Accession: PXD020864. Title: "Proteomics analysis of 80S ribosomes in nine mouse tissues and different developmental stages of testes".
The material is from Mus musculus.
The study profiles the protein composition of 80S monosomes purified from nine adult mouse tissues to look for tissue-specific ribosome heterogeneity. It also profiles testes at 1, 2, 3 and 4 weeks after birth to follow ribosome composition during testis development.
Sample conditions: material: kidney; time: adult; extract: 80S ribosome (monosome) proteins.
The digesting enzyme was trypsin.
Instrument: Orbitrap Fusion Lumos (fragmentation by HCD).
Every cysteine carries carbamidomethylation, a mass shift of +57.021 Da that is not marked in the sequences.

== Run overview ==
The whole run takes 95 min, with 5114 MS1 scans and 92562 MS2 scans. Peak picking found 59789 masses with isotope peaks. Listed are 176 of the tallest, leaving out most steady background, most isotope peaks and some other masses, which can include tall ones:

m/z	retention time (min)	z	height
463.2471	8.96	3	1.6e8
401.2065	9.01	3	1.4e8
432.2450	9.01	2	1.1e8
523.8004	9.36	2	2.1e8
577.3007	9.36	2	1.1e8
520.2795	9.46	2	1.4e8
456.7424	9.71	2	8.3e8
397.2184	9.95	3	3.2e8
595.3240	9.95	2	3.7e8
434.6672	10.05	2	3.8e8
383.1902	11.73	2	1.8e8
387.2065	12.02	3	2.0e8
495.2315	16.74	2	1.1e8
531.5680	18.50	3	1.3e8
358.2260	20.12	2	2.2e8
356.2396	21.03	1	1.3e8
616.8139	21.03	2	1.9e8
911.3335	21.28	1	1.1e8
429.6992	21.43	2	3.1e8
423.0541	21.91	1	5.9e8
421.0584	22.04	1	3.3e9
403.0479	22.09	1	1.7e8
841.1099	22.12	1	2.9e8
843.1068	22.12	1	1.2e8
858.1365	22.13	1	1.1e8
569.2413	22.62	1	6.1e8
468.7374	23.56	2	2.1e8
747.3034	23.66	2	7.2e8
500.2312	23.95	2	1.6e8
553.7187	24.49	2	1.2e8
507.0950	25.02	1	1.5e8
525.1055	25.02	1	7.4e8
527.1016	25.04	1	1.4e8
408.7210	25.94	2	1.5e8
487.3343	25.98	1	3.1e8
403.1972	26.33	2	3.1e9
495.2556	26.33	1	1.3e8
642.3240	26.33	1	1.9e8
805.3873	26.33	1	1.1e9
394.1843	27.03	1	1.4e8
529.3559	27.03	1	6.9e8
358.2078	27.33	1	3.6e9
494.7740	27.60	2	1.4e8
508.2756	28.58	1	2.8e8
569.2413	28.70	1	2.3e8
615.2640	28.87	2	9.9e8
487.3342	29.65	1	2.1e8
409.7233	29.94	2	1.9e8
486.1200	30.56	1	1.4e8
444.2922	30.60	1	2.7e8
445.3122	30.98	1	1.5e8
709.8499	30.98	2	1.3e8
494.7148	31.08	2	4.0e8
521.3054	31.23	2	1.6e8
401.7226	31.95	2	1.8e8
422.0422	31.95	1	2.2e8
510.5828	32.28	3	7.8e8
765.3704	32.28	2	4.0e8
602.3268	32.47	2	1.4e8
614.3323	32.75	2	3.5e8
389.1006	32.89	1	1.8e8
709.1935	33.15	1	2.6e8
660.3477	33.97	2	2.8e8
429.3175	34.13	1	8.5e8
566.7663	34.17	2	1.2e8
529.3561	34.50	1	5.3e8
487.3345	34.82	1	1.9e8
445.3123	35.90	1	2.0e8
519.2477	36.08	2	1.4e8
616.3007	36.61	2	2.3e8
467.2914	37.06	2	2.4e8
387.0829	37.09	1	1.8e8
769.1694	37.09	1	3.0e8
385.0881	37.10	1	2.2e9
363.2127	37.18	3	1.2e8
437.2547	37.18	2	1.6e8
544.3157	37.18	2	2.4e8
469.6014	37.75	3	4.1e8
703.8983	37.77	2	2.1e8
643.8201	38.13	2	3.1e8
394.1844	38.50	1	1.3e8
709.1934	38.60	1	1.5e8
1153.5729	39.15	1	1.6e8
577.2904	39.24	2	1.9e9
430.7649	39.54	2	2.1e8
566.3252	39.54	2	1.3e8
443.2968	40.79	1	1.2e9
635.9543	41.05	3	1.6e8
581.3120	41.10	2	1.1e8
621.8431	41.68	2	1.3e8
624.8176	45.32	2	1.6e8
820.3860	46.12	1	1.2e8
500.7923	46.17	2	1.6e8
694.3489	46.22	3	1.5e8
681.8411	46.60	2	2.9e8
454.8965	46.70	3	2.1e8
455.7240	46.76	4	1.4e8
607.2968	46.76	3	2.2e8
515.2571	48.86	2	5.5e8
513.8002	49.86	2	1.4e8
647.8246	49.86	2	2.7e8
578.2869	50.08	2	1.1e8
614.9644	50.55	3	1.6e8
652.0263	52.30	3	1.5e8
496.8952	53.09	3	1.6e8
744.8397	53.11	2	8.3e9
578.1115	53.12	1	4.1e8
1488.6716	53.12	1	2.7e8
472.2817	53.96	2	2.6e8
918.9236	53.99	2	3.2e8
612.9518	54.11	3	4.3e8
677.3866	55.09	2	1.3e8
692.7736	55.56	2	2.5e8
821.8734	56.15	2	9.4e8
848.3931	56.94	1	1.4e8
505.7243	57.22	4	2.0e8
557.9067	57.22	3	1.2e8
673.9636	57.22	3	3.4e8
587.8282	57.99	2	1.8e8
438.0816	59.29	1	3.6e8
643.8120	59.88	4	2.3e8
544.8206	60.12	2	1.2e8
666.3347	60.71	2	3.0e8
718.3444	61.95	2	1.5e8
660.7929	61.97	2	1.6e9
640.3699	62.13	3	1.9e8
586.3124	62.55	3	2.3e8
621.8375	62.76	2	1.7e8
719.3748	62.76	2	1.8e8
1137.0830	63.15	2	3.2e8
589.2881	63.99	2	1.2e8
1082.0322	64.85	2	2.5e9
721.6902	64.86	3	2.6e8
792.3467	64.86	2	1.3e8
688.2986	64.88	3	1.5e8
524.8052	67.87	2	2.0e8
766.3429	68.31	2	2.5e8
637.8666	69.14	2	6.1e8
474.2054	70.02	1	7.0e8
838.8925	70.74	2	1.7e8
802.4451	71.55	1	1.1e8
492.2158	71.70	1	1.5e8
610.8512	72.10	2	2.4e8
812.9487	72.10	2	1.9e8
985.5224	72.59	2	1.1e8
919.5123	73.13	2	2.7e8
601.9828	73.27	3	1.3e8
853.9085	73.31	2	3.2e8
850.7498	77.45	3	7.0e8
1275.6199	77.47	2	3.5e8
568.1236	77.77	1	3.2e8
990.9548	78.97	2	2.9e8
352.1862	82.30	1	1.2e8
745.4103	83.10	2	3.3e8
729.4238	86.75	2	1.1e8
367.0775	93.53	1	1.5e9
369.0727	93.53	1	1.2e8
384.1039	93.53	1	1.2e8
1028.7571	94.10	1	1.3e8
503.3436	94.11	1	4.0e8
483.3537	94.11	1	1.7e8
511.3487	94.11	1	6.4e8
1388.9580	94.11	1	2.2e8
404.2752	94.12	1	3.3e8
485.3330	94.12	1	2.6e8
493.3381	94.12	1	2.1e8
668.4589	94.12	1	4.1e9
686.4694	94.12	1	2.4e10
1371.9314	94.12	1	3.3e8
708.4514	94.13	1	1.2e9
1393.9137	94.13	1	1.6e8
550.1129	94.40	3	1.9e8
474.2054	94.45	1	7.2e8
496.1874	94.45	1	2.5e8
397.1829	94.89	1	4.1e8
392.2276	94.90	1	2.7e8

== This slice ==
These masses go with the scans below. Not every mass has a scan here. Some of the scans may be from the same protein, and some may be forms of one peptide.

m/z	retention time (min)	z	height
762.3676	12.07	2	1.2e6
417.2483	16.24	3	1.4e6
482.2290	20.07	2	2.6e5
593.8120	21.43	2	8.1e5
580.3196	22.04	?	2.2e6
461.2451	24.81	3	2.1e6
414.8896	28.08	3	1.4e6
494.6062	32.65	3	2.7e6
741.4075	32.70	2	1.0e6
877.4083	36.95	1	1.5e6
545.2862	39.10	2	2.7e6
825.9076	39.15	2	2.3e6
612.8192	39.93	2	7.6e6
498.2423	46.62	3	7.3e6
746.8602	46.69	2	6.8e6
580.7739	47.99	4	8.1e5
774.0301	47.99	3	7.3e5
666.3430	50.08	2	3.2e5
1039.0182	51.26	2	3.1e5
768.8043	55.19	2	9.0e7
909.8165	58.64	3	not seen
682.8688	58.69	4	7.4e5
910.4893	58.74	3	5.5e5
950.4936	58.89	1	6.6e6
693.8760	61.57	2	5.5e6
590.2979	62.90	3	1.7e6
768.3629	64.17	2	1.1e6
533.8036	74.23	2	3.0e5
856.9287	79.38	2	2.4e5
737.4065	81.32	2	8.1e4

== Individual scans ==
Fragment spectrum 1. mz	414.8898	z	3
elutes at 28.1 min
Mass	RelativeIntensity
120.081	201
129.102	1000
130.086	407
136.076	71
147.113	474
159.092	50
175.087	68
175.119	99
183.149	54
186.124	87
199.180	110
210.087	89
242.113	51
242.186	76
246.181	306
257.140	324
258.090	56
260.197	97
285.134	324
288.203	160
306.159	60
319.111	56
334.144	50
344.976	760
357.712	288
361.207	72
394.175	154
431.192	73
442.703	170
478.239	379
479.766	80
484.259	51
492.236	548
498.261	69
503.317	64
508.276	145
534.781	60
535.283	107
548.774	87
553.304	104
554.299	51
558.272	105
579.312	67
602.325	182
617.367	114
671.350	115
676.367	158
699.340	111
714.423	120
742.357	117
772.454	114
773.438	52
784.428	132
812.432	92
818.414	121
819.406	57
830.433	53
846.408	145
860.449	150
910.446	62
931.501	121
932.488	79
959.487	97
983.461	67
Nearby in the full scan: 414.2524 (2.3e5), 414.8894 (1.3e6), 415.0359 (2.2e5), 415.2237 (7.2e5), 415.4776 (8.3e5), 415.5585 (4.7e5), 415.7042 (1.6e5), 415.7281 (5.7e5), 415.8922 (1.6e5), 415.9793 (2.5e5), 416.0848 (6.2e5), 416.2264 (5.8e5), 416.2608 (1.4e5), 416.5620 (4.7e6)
Call: HFWCRPVIK
Certainty: 99%
Ions assigned: 120.081 immonium F; 129.102 y1-H2O; 130.086 y1-NH3; 147.113 y1; 159.092 immonium W; 242.186 y2-H2O; 257.140 a2; 260.197 y2; 285.134 b2; 394.175 b5++; 442.703 b6++; 479.766 y7++; 492.236 b7++; 548.774 b8++; 553.304 y8++; 772.454 y6; 983.461 b7

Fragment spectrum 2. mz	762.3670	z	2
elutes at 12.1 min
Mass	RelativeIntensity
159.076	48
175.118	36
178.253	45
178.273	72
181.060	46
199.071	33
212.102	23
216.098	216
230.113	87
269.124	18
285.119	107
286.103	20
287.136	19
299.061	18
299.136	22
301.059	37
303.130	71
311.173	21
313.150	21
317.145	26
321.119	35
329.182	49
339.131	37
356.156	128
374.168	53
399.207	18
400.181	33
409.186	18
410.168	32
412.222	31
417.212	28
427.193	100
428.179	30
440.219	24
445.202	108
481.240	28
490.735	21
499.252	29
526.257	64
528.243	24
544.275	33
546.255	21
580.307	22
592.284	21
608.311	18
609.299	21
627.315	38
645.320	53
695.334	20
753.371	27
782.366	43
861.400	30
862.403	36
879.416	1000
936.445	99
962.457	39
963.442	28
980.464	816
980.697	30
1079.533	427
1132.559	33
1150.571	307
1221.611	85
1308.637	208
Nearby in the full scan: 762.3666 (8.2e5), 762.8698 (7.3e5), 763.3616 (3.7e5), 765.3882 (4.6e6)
Call: SQSAAVTPSSSTSSAR
Certainty: 99%
Ions assigned: 159.076 internal SA; 175.118 y1; 199.071 b2-NH3; 212.102 internal SAA-H2O; 216.098 b2; 230.113 internal SAA; 269.124 internal QSA-H2O; 285.119 b3-H2O; 286.103 b3-NH3; 287.136 internal QSA; 303.130 b3; 329.182 internal SAAV; 356.156 b4-H2O; 374.168 b4; 417.212 a5; 427.193 b5-H2O; 428.179 b5-NH3; 445.202 b5; 490.735 y10++; 526.257 b6-H2O; 544.275 b6; 627.315 b7-H2O; 645.320 b7; 695.334 y7; 753.371 p-H2O++; 782.366 y8; 861.400 y9-H2O; 879.416 y9; 962.457 y10-H2O; 963.442 y10-NH3; 980.464 y10; 1079.533 y11; 1132.559 y12-H2O; 1150.571 y12; 1221.611 y13; 1308.637 y14

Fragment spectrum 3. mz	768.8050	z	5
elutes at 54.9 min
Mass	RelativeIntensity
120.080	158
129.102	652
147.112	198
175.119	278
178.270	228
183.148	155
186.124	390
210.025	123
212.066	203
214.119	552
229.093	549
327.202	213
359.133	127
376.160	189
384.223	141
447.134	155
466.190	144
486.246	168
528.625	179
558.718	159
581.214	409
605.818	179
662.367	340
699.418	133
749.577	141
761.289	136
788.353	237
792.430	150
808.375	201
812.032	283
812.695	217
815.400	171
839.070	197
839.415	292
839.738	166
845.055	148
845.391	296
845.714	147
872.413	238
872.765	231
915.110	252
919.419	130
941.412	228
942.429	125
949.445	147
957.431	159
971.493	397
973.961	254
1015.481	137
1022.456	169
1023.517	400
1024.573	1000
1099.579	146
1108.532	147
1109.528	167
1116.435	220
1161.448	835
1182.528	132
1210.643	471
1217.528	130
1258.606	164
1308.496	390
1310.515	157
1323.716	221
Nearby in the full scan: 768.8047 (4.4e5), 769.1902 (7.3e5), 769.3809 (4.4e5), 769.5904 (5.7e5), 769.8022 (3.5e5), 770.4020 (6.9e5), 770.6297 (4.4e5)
Call: no confident match

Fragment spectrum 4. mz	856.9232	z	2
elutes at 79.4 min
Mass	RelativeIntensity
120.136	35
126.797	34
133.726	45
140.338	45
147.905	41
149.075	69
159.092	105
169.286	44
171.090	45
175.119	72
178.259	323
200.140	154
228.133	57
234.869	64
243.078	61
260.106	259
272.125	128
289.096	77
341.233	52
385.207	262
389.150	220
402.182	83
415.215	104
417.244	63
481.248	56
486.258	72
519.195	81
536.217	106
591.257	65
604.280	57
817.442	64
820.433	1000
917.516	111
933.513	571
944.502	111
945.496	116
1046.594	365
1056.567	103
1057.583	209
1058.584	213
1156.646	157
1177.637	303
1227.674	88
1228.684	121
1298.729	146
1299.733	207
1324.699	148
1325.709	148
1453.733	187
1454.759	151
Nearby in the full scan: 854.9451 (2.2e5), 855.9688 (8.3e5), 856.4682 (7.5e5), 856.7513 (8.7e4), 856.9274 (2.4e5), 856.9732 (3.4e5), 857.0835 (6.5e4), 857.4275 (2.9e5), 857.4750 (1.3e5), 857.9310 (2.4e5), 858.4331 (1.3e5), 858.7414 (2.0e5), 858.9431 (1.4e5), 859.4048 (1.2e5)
Call: MQEFMILPVGASSFR
Certainty: 99%
Ions assigned: 175.119 y1; 228.133 internal VGA; 243.078 b2-NH3; 260.106 b2; 389.150 b3; 519.195 b4-NH3; 536.217 b4; 820.433 y8; 933.513 y9; 1046.594 y10; 1177.637 y11; 1324.699 y12; 1325.709 y12 iso1; 1453.733 y13

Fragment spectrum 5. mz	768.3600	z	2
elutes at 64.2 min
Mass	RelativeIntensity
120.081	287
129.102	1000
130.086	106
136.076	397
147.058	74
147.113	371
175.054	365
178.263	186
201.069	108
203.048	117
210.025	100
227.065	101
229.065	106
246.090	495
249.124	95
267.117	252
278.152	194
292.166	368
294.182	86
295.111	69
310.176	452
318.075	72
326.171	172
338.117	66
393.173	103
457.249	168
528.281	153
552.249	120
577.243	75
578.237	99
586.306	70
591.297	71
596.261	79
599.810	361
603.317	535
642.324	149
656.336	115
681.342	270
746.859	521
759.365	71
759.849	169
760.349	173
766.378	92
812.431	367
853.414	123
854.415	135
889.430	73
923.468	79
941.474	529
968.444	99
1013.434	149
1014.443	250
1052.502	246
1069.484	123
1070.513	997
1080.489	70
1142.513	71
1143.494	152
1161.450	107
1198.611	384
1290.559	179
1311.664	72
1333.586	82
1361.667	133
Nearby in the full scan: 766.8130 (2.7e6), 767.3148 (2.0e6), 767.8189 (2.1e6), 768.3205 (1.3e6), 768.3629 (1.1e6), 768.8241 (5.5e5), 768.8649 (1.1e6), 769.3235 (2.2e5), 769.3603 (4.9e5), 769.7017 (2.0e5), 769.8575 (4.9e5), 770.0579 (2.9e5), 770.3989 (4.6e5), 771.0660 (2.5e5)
Call: (carb)-MYKEEGLNAFYK
Certainty: 90%
Ions assigned: 120.081 immonium F; 129.102 y1-H2O; 130.086 y1-NH3; 136.076 immonium Y; 147.058 a1; 147.113 y1; 175.054 b1; 292.166 y2-H2O; 310.176 y2; 338.117 b2; 457.249 y3; 528.281 y4; 577.243 b4-H2O; 591.297 y10-NH3++; 599.810 y10++; 642.324 y5; 681.342 y11++; 759.365 p-H2O++; 759.849 p-NH3++; 760.349 p-NH3++ iso1; 812.431 y7; 923.468 y8-H2O; 941.474 y8; 1052.502 y9-H2O; 1070.513 y9; 1198.611 y10; 1361.667 y11

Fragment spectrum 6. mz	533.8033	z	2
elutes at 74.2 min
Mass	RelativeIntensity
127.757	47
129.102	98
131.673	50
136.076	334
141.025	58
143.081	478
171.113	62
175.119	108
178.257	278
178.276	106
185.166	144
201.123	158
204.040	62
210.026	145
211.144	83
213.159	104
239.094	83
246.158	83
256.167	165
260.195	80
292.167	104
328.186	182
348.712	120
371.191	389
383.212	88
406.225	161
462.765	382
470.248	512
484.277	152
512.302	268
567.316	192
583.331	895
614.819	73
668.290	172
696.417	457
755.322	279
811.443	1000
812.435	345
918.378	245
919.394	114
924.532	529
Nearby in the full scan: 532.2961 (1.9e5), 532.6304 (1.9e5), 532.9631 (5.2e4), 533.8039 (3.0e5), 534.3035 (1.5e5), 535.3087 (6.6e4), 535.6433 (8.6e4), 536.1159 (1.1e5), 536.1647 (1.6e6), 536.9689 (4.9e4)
Call: (carb)-VLDIISHAR
Certainty: 85%
Ions assigned: 143.081 b1; 175.119 y1; 201.123 internal IS; 246.158 y2; 256.167 b2; 292.167 y5++; 348.712 y6++; 371.191 b3; 383.212 y3; 406.225 y7++; 462.765 y8++; 470.248 y4; 484.277 b4; 583.331 y5; 696.417 y6; 811.443 y7; 924.532 y8

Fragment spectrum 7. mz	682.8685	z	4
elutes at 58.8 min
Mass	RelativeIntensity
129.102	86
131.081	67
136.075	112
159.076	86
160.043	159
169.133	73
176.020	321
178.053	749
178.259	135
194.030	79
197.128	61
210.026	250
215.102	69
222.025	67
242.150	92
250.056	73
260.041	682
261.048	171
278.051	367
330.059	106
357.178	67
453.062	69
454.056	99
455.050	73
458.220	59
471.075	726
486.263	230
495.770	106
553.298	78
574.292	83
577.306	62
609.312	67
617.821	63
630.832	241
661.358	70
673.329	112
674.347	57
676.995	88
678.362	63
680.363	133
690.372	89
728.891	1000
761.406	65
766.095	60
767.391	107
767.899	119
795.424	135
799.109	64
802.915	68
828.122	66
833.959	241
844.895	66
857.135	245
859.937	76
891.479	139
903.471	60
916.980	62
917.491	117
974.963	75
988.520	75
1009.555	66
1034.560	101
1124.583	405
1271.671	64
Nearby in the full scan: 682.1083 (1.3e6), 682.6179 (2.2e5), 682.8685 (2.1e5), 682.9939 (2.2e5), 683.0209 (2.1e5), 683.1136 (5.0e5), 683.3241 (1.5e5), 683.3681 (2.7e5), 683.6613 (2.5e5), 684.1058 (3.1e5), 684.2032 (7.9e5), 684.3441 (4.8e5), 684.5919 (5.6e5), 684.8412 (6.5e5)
Call: GTSSTILSAKDPLPVIASREEVEATR as its M+1 isotope
Certainty: 90%
Ions assigned: 131.081 a2; 159.076 b2; 486.263 y13+++; 574.292 y10++; 630.832 y11++; 678.362 p-NH3++++; 680.363 y12++; 728.891 y13++; 799.109 y22+++; 828.122 y23+++; 833.959 y15++; 857.135 y24+++; 891.479 y16++; 1034.560 y19++; 1271.671 b13

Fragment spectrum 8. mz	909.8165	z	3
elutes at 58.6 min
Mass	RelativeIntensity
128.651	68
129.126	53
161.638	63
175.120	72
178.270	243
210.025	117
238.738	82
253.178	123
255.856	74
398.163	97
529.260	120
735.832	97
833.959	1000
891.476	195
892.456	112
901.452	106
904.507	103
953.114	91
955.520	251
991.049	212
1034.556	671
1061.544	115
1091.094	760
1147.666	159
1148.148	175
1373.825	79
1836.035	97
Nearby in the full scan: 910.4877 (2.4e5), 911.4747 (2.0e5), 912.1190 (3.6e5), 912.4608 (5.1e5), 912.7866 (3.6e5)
Call: GTSSTILSAKDPLPVIASREEVEATR
Certainty: 90%
Ions assigned: 175.120 y1; 529.260 b6-H2O; 833.959 y15++; 891.476 y16++; 955.520 y17++; 991.049 y18++; 1034.556 y19++; 1061.544 b11; 1091.094 y20++

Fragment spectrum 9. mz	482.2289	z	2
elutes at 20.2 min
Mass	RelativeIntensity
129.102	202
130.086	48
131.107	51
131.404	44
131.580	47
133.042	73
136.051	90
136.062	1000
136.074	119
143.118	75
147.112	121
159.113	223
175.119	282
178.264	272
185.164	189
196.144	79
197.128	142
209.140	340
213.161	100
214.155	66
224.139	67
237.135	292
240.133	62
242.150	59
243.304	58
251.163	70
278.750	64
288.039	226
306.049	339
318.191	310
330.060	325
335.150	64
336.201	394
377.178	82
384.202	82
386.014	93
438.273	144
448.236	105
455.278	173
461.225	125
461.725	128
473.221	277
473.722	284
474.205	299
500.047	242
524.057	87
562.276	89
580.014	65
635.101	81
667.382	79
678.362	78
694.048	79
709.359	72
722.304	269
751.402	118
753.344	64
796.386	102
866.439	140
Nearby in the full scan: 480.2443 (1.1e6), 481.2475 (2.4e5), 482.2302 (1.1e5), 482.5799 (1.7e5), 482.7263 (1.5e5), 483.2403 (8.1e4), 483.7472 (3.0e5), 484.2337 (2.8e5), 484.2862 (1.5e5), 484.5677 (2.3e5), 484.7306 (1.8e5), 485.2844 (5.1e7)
Call: QLCNLCR
Certainty: 98%
Ions assigned: 133.042 immonium C(cam); 175.119 y1; 214.155 a2; 224.139 b2-H2O; 242.150 b2; 335.150 y2; 448.236 y3; 473.221 p-H2O++; 473.722 p-H2O++ iso1; 562.276 y4; 722.304 y5

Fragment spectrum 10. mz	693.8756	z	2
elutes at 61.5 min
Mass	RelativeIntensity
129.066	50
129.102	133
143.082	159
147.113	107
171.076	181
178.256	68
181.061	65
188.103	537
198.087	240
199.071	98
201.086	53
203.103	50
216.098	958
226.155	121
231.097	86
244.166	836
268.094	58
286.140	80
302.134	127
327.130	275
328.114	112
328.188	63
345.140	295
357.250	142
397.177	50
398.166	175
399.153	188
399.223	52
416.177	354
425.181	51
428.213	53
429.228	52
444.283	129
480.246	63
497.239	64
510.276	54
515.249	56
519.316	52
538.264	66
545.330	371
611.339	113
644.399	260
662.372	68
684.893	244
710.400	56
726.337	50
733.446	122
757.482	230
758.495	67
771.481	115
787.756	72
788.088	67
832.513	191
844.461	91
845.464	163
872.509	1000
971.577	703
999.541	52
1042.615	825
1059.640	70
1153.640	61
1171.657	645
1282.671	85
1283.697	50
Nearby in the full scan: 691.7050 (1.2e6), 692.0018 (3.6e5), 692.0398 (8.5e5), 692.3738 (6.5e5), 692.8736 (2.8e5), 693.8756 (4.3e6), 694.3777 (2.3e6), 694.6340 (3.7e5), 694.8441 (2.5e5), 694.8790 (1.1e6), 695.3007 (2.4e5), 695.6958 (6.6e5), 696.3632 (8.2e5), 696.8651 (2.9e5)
Call: NTEAVDLVTSLPK
Certainty: 99%
Ions assigned: 129.102 y1-H2O; 147.113 y1; 188.103 a2; 198.087 b2-H2O; 199.071 b2-NH3; 201.086 internal EA; 203.103 internal TE-CO; 216.098 b2; 226.155 y2-H2O; 231.097 internal TE; 244.166 y2; 286.140 internal AVD; 302.134 internal TEA; 327.130 b3-H2O; 328.114 b3-NH3; 328.188 internal VDL; 345.140 b3; 357.250 y3; 398.166 b4-H2O; 399.153 b4-NH3; 399.223 internal AVDL; 416.177 b4; 444.283 y4; 497.239 b5-H2O; 515.249 b5; 545.330 y5; 644.399 y6; 726.337 b7-NH3; 757.482 y7; 872.509 y8; 971.577 y9; 1042.615 y10; 1153.640 y11-H2O; 1171.657 y11

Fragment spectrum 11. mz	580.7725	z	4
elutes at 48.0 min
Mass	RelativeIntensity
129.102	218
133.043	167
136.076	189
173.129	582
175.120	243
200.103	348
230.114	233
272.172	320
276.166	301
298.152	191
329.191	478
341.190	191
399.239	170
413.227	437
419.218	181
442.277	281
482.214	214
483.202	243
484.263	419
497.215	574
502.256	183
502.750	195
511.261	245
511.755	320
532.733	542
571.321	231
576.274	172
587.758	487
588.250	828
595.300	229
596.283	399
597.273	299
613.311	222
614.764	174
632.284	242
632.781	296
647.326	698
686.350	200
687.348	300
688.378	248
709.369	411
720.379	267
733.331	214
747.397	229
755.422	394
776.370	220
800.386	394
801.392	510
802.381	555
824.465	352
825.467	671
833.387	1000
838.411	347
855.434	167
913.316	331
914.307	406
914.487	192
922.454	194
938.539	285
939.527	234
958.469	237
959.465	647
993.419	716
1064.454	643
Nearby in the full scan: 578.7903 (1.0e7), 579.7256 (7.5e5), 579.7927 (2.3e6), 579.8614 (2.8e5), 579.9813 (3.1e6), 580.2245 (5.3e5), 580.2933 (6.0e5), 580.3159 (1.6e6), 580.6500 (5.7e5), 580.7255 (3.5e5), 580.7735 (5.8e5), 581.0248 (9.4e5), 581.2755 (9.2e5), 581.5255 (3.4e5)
Call: QFSHLIETTAQACGEYAHTR
Certainty: 99%
Ions assigned: 133.043 immonium C(cam); 136.076 immonium Y; 175.120 y1; 200.103 internal AQ; 276.166 y2; 298.152 b5-H2O++; 413.227 y3; 419.218 b7-H2O++; 482.214 b4-H2O; 483.202 b4-NH3; 484.263 y4; 497.215 y8++; 532.733 y9++; 576.274 p-H2O++++; 587.758 y10-H2O++; 588.250 y10-NH3++; 595.300 b5-H2O; 596.283 b5-NH3; 613.311 b5; 632.284 y11++; 632.781 y11++ iso1; 647.326 y5; 709.369 b6-NH3; 733.331 y13++; 776.370 y6; 833.387 y7; 838.411 b7-NH3; 855.434 b7; 993.419 y8; 1064.454 y9
Another precursor seems to contribute: TQLREPVLNDELPGR/3 at m/z 579.65, with 230.114 b2; 329.191 y3; 442.277 y4; 571.321 y5; 686.350 y6; 800.386 y7; 824.465 b7

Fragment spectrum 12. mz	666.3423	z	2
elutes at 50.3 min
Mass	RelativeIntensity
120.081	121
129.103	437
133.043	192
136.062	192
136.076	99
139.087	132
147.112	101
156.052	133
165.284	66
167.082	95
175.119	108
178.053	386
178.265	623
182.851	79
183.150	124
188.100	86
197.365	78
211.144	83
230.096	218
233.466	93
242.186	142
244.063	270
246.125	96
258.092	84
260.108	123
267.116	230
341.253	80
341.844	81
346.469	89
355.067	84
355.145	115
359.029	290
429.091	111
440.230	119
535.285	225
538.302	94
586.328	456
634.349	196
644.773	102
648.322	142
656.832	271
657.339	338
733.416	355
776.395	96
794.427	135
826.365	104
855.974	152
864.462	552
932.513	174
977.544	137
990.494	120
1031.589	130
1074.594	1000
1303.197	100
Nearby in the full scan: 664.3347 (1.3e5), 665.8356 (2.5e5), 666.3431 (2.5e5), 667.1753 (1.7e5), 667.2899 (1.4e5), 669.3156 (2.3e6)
Call: CPPLMVVATTSR
Certainty: 99%
Ions assigned: 133.043 a1; 175.119 y1; 230.096 a2; 258.092 b2; 355.145 b3; 535.285 y5; 538.302 internal PPLMV; 586.328 y11++; 634.349 y6; 657.339 p-H2O++; 733.416 y7; 864.462 y8; 977.544 y9; 1074.594 y10

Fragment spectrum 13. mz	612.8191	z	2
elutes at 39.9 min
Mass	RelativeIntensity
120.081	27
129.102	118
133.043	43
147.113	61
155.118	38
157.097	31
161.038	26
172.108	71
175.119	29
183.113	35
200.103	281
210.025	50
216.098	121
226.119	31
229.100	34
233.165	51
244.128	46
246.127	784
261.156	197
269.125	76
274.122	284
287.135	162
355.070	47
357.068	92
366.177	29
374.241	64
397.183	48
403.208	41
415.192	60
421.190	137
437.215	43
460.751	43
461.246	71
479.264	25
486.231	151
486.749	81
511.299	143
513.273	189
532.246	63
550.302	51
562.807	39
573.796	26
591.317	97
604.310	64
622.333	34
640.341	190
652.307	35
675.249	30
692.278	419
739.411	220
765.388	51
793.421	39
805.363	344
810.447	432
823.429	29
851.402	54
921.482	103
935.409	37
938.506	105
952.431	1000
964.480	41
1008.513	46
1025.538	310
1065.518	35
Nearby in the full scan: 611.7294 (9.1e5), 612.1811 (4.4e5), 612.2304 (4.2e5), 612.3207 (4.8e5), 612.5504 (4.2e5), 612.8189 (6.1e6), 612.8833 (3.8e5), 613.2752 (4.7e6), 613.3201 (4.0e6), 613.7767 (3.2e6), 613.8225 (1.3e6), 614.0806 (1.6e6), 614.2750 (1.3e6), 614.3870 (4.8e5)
Call: (carb)-GVSQAVEHINK
Certainty: 90%
Ions assigned: 129.102 y1-H2O; 147.113 y1; 172.108 a2; 200.103 b2; 216.098 internal SQ; 244.128 y2-NH3; 261.156 y2; 269.125 b3-H2O; 287.135 b3; 366.177 internal VEH; 374.241 y3; 397.183 b4-H2O; 415.192 b4; 437.215 internal AVEH; 460.751 y8-H2O++; 461.246 y8-NH3++; 479.264 internal VEHI; 486.231 b5; 511.299 y4; 513.273 y9++; 562.807 y10++; 604.310 p-NH3++; 622.333 y5-H2O; 640.341 y5; 739.411 y6; 793.421 y7-NH3; 810.447 y7; 851.402 b8; 921.482 y8-NH3; 938.506 y8; 964.480 b9; 1008.513 y9-NH3; 1025.538 y9

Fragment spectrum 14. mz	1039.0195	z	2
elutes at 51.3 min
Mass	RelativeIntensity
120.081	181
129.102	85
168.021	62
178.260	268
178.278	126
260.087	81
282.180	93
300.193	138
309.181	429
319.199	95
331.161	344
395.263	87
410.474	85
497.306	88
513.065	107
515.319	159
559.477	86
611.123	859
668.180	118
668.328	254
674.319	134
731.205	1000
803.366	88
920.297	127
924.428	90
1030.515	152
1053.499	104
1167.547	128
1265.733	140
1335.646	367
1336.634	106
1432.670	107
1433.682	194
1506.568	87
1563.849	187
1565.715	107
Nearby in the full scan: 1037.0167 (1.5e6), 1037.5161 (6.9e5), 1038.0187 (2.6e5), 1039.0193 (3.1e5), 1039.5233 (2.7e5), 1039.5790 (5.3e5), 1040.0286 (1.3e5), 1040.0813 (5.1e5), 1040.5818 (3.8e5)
Call: VLSLVDDPANHIENQEQR
Certainty: 90%
Ions assigned: 282.180 b3-H2O; 300.193 b3; 395.263 b4-H2O; 668.328 y11++; 674.319 y5; 803.366 y6; 924.428 y16-NH3++; 1030.515 p-NH3++; 1053.499 y8; 1167.547 y9; 1335.646 y11; 1432.670 y12-H2O; 1565.715 y13

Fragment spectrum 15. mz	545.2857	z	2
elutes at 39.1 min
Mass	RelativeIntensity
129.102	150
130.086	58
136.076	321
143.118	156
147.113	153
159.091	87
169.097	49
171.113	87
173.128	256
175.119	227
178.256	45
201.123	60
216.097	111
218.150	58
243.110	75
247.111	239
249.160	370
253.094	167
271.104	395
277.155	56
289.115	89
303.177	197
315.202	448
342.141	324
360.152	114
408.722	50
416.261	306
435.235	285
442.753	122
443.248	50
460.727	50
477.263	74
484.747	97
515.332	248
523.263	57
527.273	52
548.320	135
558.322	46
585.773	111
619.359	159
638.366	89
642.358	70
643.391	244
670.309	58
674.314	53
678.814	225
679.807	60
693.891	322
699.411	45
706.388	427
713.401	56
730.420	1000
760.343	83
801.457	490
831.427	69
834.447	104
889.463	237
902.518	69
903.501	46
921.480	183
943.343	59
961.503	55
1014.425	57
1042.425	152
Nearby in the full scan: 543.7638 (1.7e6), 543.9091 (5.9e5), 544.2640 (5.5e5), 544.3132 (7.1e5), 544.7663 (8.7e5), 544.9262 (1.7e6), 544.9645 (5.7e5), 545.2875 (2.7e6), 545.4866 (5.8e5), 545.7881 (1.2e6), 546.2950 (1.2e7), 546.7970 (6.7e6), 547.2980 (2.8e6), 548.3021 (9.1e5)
Call: (carb)-GSTASQVLQR
Certainty: 85%
Ions assigned: 175.119 y1; 271.104 b3-H2O; 289.115 b3; 303.177 y2; 342.141 b4-H2O; 360.152 b4; 416.261 y3; 442.753 y8-H2O++; 443.248 y8-NH3++; 515.332 y4; 643.391 y5; 674.314 b7; 713.401 y6-NH3; 730.420 y6; 801.457 y7

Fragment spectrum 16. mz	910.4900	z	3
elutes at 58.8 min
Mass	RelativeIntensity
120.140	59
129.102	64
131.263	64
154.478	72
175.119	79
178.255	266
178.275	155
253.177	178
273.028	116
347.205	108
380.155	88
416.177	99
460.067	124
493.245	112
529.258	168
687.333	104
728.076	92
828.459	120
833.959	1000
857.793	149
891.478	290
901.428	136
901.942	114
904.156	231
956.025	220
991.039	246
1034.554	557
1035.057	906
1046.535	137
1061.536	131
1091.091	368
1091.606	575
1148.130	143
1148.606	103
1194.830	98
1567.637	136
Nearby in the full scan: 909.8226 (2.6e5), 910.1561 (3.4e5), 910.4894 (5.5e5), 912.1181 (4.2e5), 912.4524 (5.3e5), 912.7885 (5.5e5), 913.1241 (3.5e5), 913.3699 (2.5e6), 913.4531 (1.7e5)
Call: GTSSTILSAKDPLPVIASREEVEATR as its M+2 isotope
Certainty: 90%
Ions assigned: 175.119 y1; 347.205 y3; 416.177 b5-H2O; 529.258 b6-H2O; 687.333 y6-NH3; 833.959 y15++; 891.478 y16++; 904.156 p-NH3+++; 991.039 y18++; 1034.554 y19++; 1035.057 y19++ iso1; 1061.536 b11; 1091.091 y20++

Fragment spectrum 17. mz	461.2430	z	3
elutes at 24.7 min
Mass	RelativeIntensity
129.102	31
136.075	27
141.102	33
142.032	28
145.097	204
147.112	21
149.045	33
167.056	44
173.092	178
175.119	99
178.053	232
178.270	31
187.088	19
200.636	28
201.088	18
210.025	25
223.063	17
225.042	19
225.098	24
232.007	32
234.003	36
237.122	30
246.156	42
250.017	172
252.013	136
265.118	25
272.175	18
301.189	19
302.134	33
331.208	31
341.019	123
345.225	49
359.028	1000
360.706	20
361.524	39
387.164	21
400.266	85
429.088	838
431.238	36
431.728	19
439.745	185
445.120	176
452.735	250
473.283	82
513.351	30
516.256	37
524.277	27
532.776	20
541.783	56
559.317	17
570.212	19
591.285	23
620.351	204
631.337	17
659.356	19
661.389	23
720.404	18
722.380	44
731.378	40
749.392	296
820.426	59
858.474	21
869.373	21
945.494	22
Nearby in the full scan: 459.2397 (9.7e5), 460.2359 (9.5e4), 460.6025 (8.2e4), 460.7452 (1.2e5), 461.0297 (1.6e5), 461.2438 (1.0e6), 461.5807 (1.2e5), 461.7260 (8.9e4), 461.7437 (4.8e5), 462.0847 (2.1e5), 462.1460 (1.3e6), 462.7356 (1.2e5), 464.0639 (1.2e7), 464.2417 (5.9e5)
Call: LWHSTEDIPKR
Certainty: 90%
Ions assigned: 175.119 y1; 200.636 y3++; 272.175 a2; 361.524 y9+++; 400.266 y3; 513.351 y4; 532.776 y9-H2O++; 541.783 y9++; 858.474 y7; 869.373 b7; 945.494 y8
Another precursor seems to contribute: TAEFQVAR/2 at m/z 461.24, with 173.092 b2; 246.156 y2; 302.134 b3; 345.225 y3; 473.283 y4; 620.351 y5; 749.392 y6; 820.426 y7

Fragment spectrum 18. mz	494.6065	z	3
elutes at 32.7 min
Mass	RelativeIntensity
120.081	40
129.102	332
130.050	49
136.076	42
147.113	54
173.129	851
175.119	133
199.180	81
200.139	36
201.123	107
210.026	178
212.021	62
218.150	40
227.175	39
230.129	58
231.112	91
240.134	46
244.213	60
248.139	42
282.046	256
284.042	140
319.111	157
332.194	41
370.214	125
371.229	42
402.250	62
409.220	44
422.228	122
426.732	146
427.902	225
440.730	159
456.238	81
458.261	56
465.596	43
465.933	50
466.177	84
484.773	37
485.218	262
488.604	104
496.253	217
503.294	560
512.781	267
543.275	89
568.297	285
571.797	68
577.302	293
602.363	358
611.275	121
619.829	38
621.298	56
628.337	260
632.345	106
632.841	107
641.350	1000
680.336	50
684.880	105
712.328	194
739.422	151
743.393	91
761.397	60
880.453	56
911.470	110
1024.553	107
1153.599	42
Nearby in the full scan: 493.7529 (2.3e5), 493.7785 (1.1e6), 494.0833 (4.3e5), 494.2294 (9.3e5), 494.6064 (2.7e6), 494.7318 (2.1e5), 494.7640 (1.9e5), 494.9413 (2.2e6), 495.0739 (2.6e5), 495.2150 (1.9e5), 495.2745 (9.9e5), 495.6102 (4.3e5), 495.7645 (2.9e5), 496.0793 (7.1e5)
Call: SIKELGDHVTNLR
Certainty: 99%
Ions assigned: 173.129 a2; 175.119 y1; 201.123 b2; 370.214 y6++; 371.229 internal IKE; 402.250 y3; 427.902 y11+++; 440.730 b8++; 456.238 y8++; 458.261 b4; 465.596 y12+++; 465.933 y12+++ iso1; 488.604 p-H2O+++; 503.294 y4; 512.781 y9++; 568.297 y10-H2O++; 577.302 y10++; 602.363 y5; 632.345 y11-H2O++; 632.841 y11-NH3++; 641.350 y11++; 739.422 y6; 743.393 b7; 880.453 b8; 911.470 y8; 1024.553 y9; 1153.599 y10
Another precursor seems to contribute: QFTDSSFR/2 at m/z 494.23, with 409.220 y3; 496.253 y4; 611.275 y5; 712.328 y6

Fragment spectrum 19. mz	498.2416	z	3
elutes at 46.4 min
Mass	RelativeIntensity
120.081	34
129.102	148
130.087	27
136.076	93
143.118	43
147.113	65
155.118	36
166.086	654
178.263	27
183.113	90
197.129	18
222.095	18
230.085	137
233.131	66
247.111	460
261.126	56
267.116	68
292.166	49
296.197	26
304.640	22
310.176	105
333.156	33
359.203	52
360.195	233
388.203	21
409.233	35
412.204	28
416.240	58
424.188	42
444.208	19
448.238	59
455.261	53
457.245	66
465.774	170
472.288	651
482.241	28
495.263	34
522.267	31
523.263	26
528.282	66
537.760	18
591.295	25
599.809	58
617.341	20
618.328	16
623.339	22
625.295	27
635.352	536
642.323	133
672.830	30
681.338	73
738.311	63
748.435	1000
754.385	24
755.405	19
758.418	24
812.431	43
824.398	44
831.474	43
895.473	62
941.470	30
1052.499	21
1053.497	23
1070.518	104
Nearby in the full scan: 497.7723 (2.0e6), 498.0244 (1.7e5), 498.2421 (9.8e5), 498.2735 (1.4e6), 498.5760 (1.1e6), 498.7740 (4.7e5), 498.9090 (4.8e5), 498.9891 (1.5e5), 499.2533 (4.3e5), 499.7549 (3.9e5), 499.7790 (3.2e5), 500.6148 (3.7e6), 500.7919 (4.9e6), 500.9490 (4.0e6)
Relative to scan 5, this peptide measures about 43.00 Da lighter. Shared peaks include scan 5's y3, y4, y5, y7, y8, y9, y10++ and y11++.
Call: MYKEEGLNAFYK
Certainty: 99%
Ions assigned: 120.081 immonium F; 129.102 y1-H2O; 130.087 y1-NH3; 136.076 immonium Y; 147.113 y1; 267.116 a2; 292.166 y2-H2O; 310.176 y2; 457.245 y3; 528.282 y4; 591.295 y10-NH3++; 599.809 y10++; 625.295 y5-NH3; 642.323 y5; 672.830 y11-NH3++; 681.338 y11++; 738.311 b6; 755.405 y6; 812.431 y7; 941.470 y8; 1052.499 y9-H2O; 1053.497 y9-NH3; 1070.518 y9

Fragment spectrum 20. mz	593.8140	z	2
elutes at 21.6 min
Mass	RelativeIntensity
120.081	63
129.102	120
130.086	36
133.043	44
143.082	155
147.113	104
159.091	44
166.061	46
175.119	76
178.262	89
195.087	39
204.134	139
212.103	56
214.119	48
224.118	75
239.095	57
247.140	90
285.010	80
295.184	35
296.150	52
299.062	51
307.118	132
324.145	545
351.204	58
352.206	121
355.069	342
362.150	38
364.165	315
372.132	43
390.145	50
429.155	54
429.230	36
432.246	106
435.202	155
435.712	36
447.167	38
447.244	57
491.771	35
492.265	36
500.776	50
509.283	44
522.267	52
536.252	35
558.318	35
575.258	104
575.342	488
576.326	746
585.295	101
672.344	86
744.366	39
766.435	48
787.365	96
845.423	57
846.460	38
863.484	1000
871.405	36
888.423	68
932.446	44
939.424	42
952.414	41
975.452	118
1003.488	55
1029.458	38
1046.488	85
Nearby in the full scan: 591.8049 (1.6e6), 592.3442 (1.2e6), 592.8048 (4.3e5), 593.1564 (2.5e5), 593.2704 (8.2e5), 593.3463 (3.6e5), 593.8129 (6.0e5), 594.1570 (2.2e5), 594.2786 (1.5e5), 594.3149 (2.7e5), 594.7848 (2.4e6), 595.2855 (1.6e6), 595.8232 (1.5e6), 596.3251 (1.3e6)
Call: WHPGAHVGLGR
Certainty: 90%
Ions assigned: 159.091 immonium W; 175.119 y1; 296.150 a2; 324.145 b2; 432.246 y9++; 492.265 y10-NH3++; 500.776 y10++; 585.295 p-NH3++; 766.435 y8; 846.460 y9-NH3; 863.484 y9

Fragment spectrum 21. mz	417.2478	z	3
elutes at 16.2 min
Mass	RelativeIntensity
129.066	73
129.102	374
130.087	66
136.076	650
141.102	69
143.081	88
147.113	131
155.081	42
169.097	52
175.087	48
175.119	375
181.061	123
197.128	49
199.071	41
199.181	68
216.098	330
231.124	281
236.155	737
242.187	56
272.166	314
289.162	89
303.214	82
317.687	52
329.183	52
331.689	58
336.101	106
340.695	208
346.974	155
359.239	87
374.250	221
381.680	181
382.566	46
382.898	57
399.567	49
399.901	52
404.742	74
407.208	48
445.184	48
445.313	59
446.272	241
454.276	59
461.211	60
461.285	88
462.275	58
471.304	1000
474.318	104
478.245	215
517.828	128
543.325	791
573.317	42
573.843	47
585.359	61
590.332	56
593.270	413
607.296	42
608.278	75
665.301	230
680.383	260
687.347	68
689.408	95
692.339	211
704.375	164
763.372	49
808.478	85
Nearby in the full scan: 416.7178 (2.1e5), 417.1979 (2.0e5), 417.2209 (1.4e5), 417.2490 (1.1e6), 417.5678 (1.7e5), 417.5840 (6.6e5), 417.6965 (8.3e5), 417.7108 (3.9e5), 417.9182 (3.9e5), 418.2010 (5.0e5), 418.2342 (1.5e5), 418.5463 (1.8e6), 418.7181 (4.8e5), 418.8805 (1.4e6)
Call: SQILKHPSLAR
Certainty: 90%
Ions assigned: 175.119 y1; 199.071 b2-NH3; 216.098 b2; 272.166 y5++; 329.183 b3; 331.689 y6-H2O++; 340.695 y6++; 359.239 y3; 404.742 y7++; 446.272 y4; 461.285 y8++; 517.828 y9++; 543.325 y5; 680.383 y6; 689.408 b6-H2O; 808.478 y7

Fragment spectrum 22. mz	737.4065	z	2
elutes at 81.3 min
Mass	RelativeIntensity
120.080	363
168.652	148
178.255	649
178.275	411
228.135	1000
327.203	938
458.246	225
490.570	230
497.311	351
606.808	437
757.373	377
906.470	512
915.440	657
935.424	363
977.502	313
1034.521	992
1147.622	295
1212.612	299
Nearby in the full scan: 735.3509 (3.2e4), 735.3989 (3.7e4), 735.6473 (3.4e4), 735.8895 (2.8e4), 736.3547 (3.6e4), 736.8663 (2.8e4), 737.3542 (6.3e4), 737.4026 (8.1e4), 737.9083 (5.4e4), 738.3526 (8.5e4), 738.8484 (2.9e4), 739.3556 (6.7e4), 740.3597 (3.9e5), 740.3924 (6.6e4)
Call: (carb)-IAVIGAGASGLTCIK
Certainty: 40%
Ions assigned: 228.135 b2; 327.203 b3; 497.311 b5; 906.470 y9; 977.502 y10; 1034.521 y11; 1147.622 y12

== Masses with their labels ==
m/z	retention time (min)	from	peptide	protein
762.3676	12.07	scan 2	SQSAAVTPSSSTSSAR	Adrm1
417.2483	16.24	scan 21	SQILKHPSLAR	Mrpl37
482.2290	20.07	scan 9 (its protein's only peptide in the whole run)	QLCNLCR	Mtx3 (rests on one peptide)
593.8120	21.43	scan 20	WHPGAHVGLGR	Mrpl27
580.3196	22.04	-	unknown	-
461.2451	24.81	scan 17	LWHSTEDIPKR	Mrpl37
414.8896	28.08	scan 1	HFWCRPVIK	Mrpl37
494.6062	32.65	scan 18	SIKELGDHVTNLR	Fth1
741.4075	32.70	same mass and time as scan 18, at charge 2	SIKELGDHVTNLR	Fth1
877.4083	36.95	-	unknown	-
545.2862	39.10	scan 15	(carb)-GSTASQVLQR	Slc25a3
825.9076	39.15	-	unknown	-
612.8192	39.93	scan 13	(carb)-GVSQAVEHINK	Eno1
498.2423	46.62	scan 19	MYKEEGLNAFYK	Slc25a3
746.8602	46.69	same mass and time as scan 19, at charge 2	MYKEEGLNAFYK	Slc25a3
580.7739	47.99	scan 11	QFSHLIETTAQACGEYAHTR	Mrps2
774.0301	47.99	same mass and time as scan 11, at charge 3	QFSHLIETTAQACGEYAHTR	Mrps2
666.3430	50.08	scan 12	CPPLMVVATTSR	Pex6
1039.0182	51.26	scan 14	VLSLVDDPANHIENQEQR	Mrpl37
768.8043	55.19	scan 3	unknown	-
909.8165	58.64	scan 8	GTSSTILSAKDPLPVIASREEVEATR	Mrpl37
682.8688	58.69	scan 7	GTSSTILSAKDPLPVIASREEVEATR as its M+1 isotope	Mrpl37
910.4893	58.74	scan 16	GTSSTILSAKDPLPVIASREEVEATR as its M+2 isotope	Mrpl37
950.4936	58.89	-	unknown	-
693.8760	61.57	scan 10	NTEAVDLVTSLPK	Mrpl27
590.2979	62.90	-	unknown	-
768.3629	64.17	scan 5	(carb)-MYKEEGLNAFYK	Slc25a3
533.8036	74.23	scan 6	(carb)-VLDIISHAR	Mrpl37
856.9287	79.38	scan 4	MQEFMILPVGASSFR	Eno1
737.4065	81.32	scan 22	(carb)-IAVIGAGASGLTCIK (only a guess)	Fmo5, if the peptide is right

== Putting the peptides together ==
- Scans 1, 6, 7, 8, 14, 16, 17 and 21: 6 peptides of Large ribosomal subunit protein mL37 (Mrpl37, Q921S7). These scans cover residues 136-173, 190-200, 224-249 and 385-393 of its 423 residues.
- Scans 4 and 13: 2 peptides of Alpha-enolase (Eno1, P17182). These scans cover residues 61-71 and 165-179 of its 434 residues.
- Scans 5, 15 and 19: 2 peptides of Solute carrier family 25 member 3 (Slc25a3, Q8VEM8). These scans cover residues 202-213 and 291-300 of its 357 residues.
- Scans 10 and 20: 2 peptides of Large ribosomal subunit protein bL27m (Mrpl27, Q99N92). These scans cover residues 75-85 and 110-122 of its 148 residues.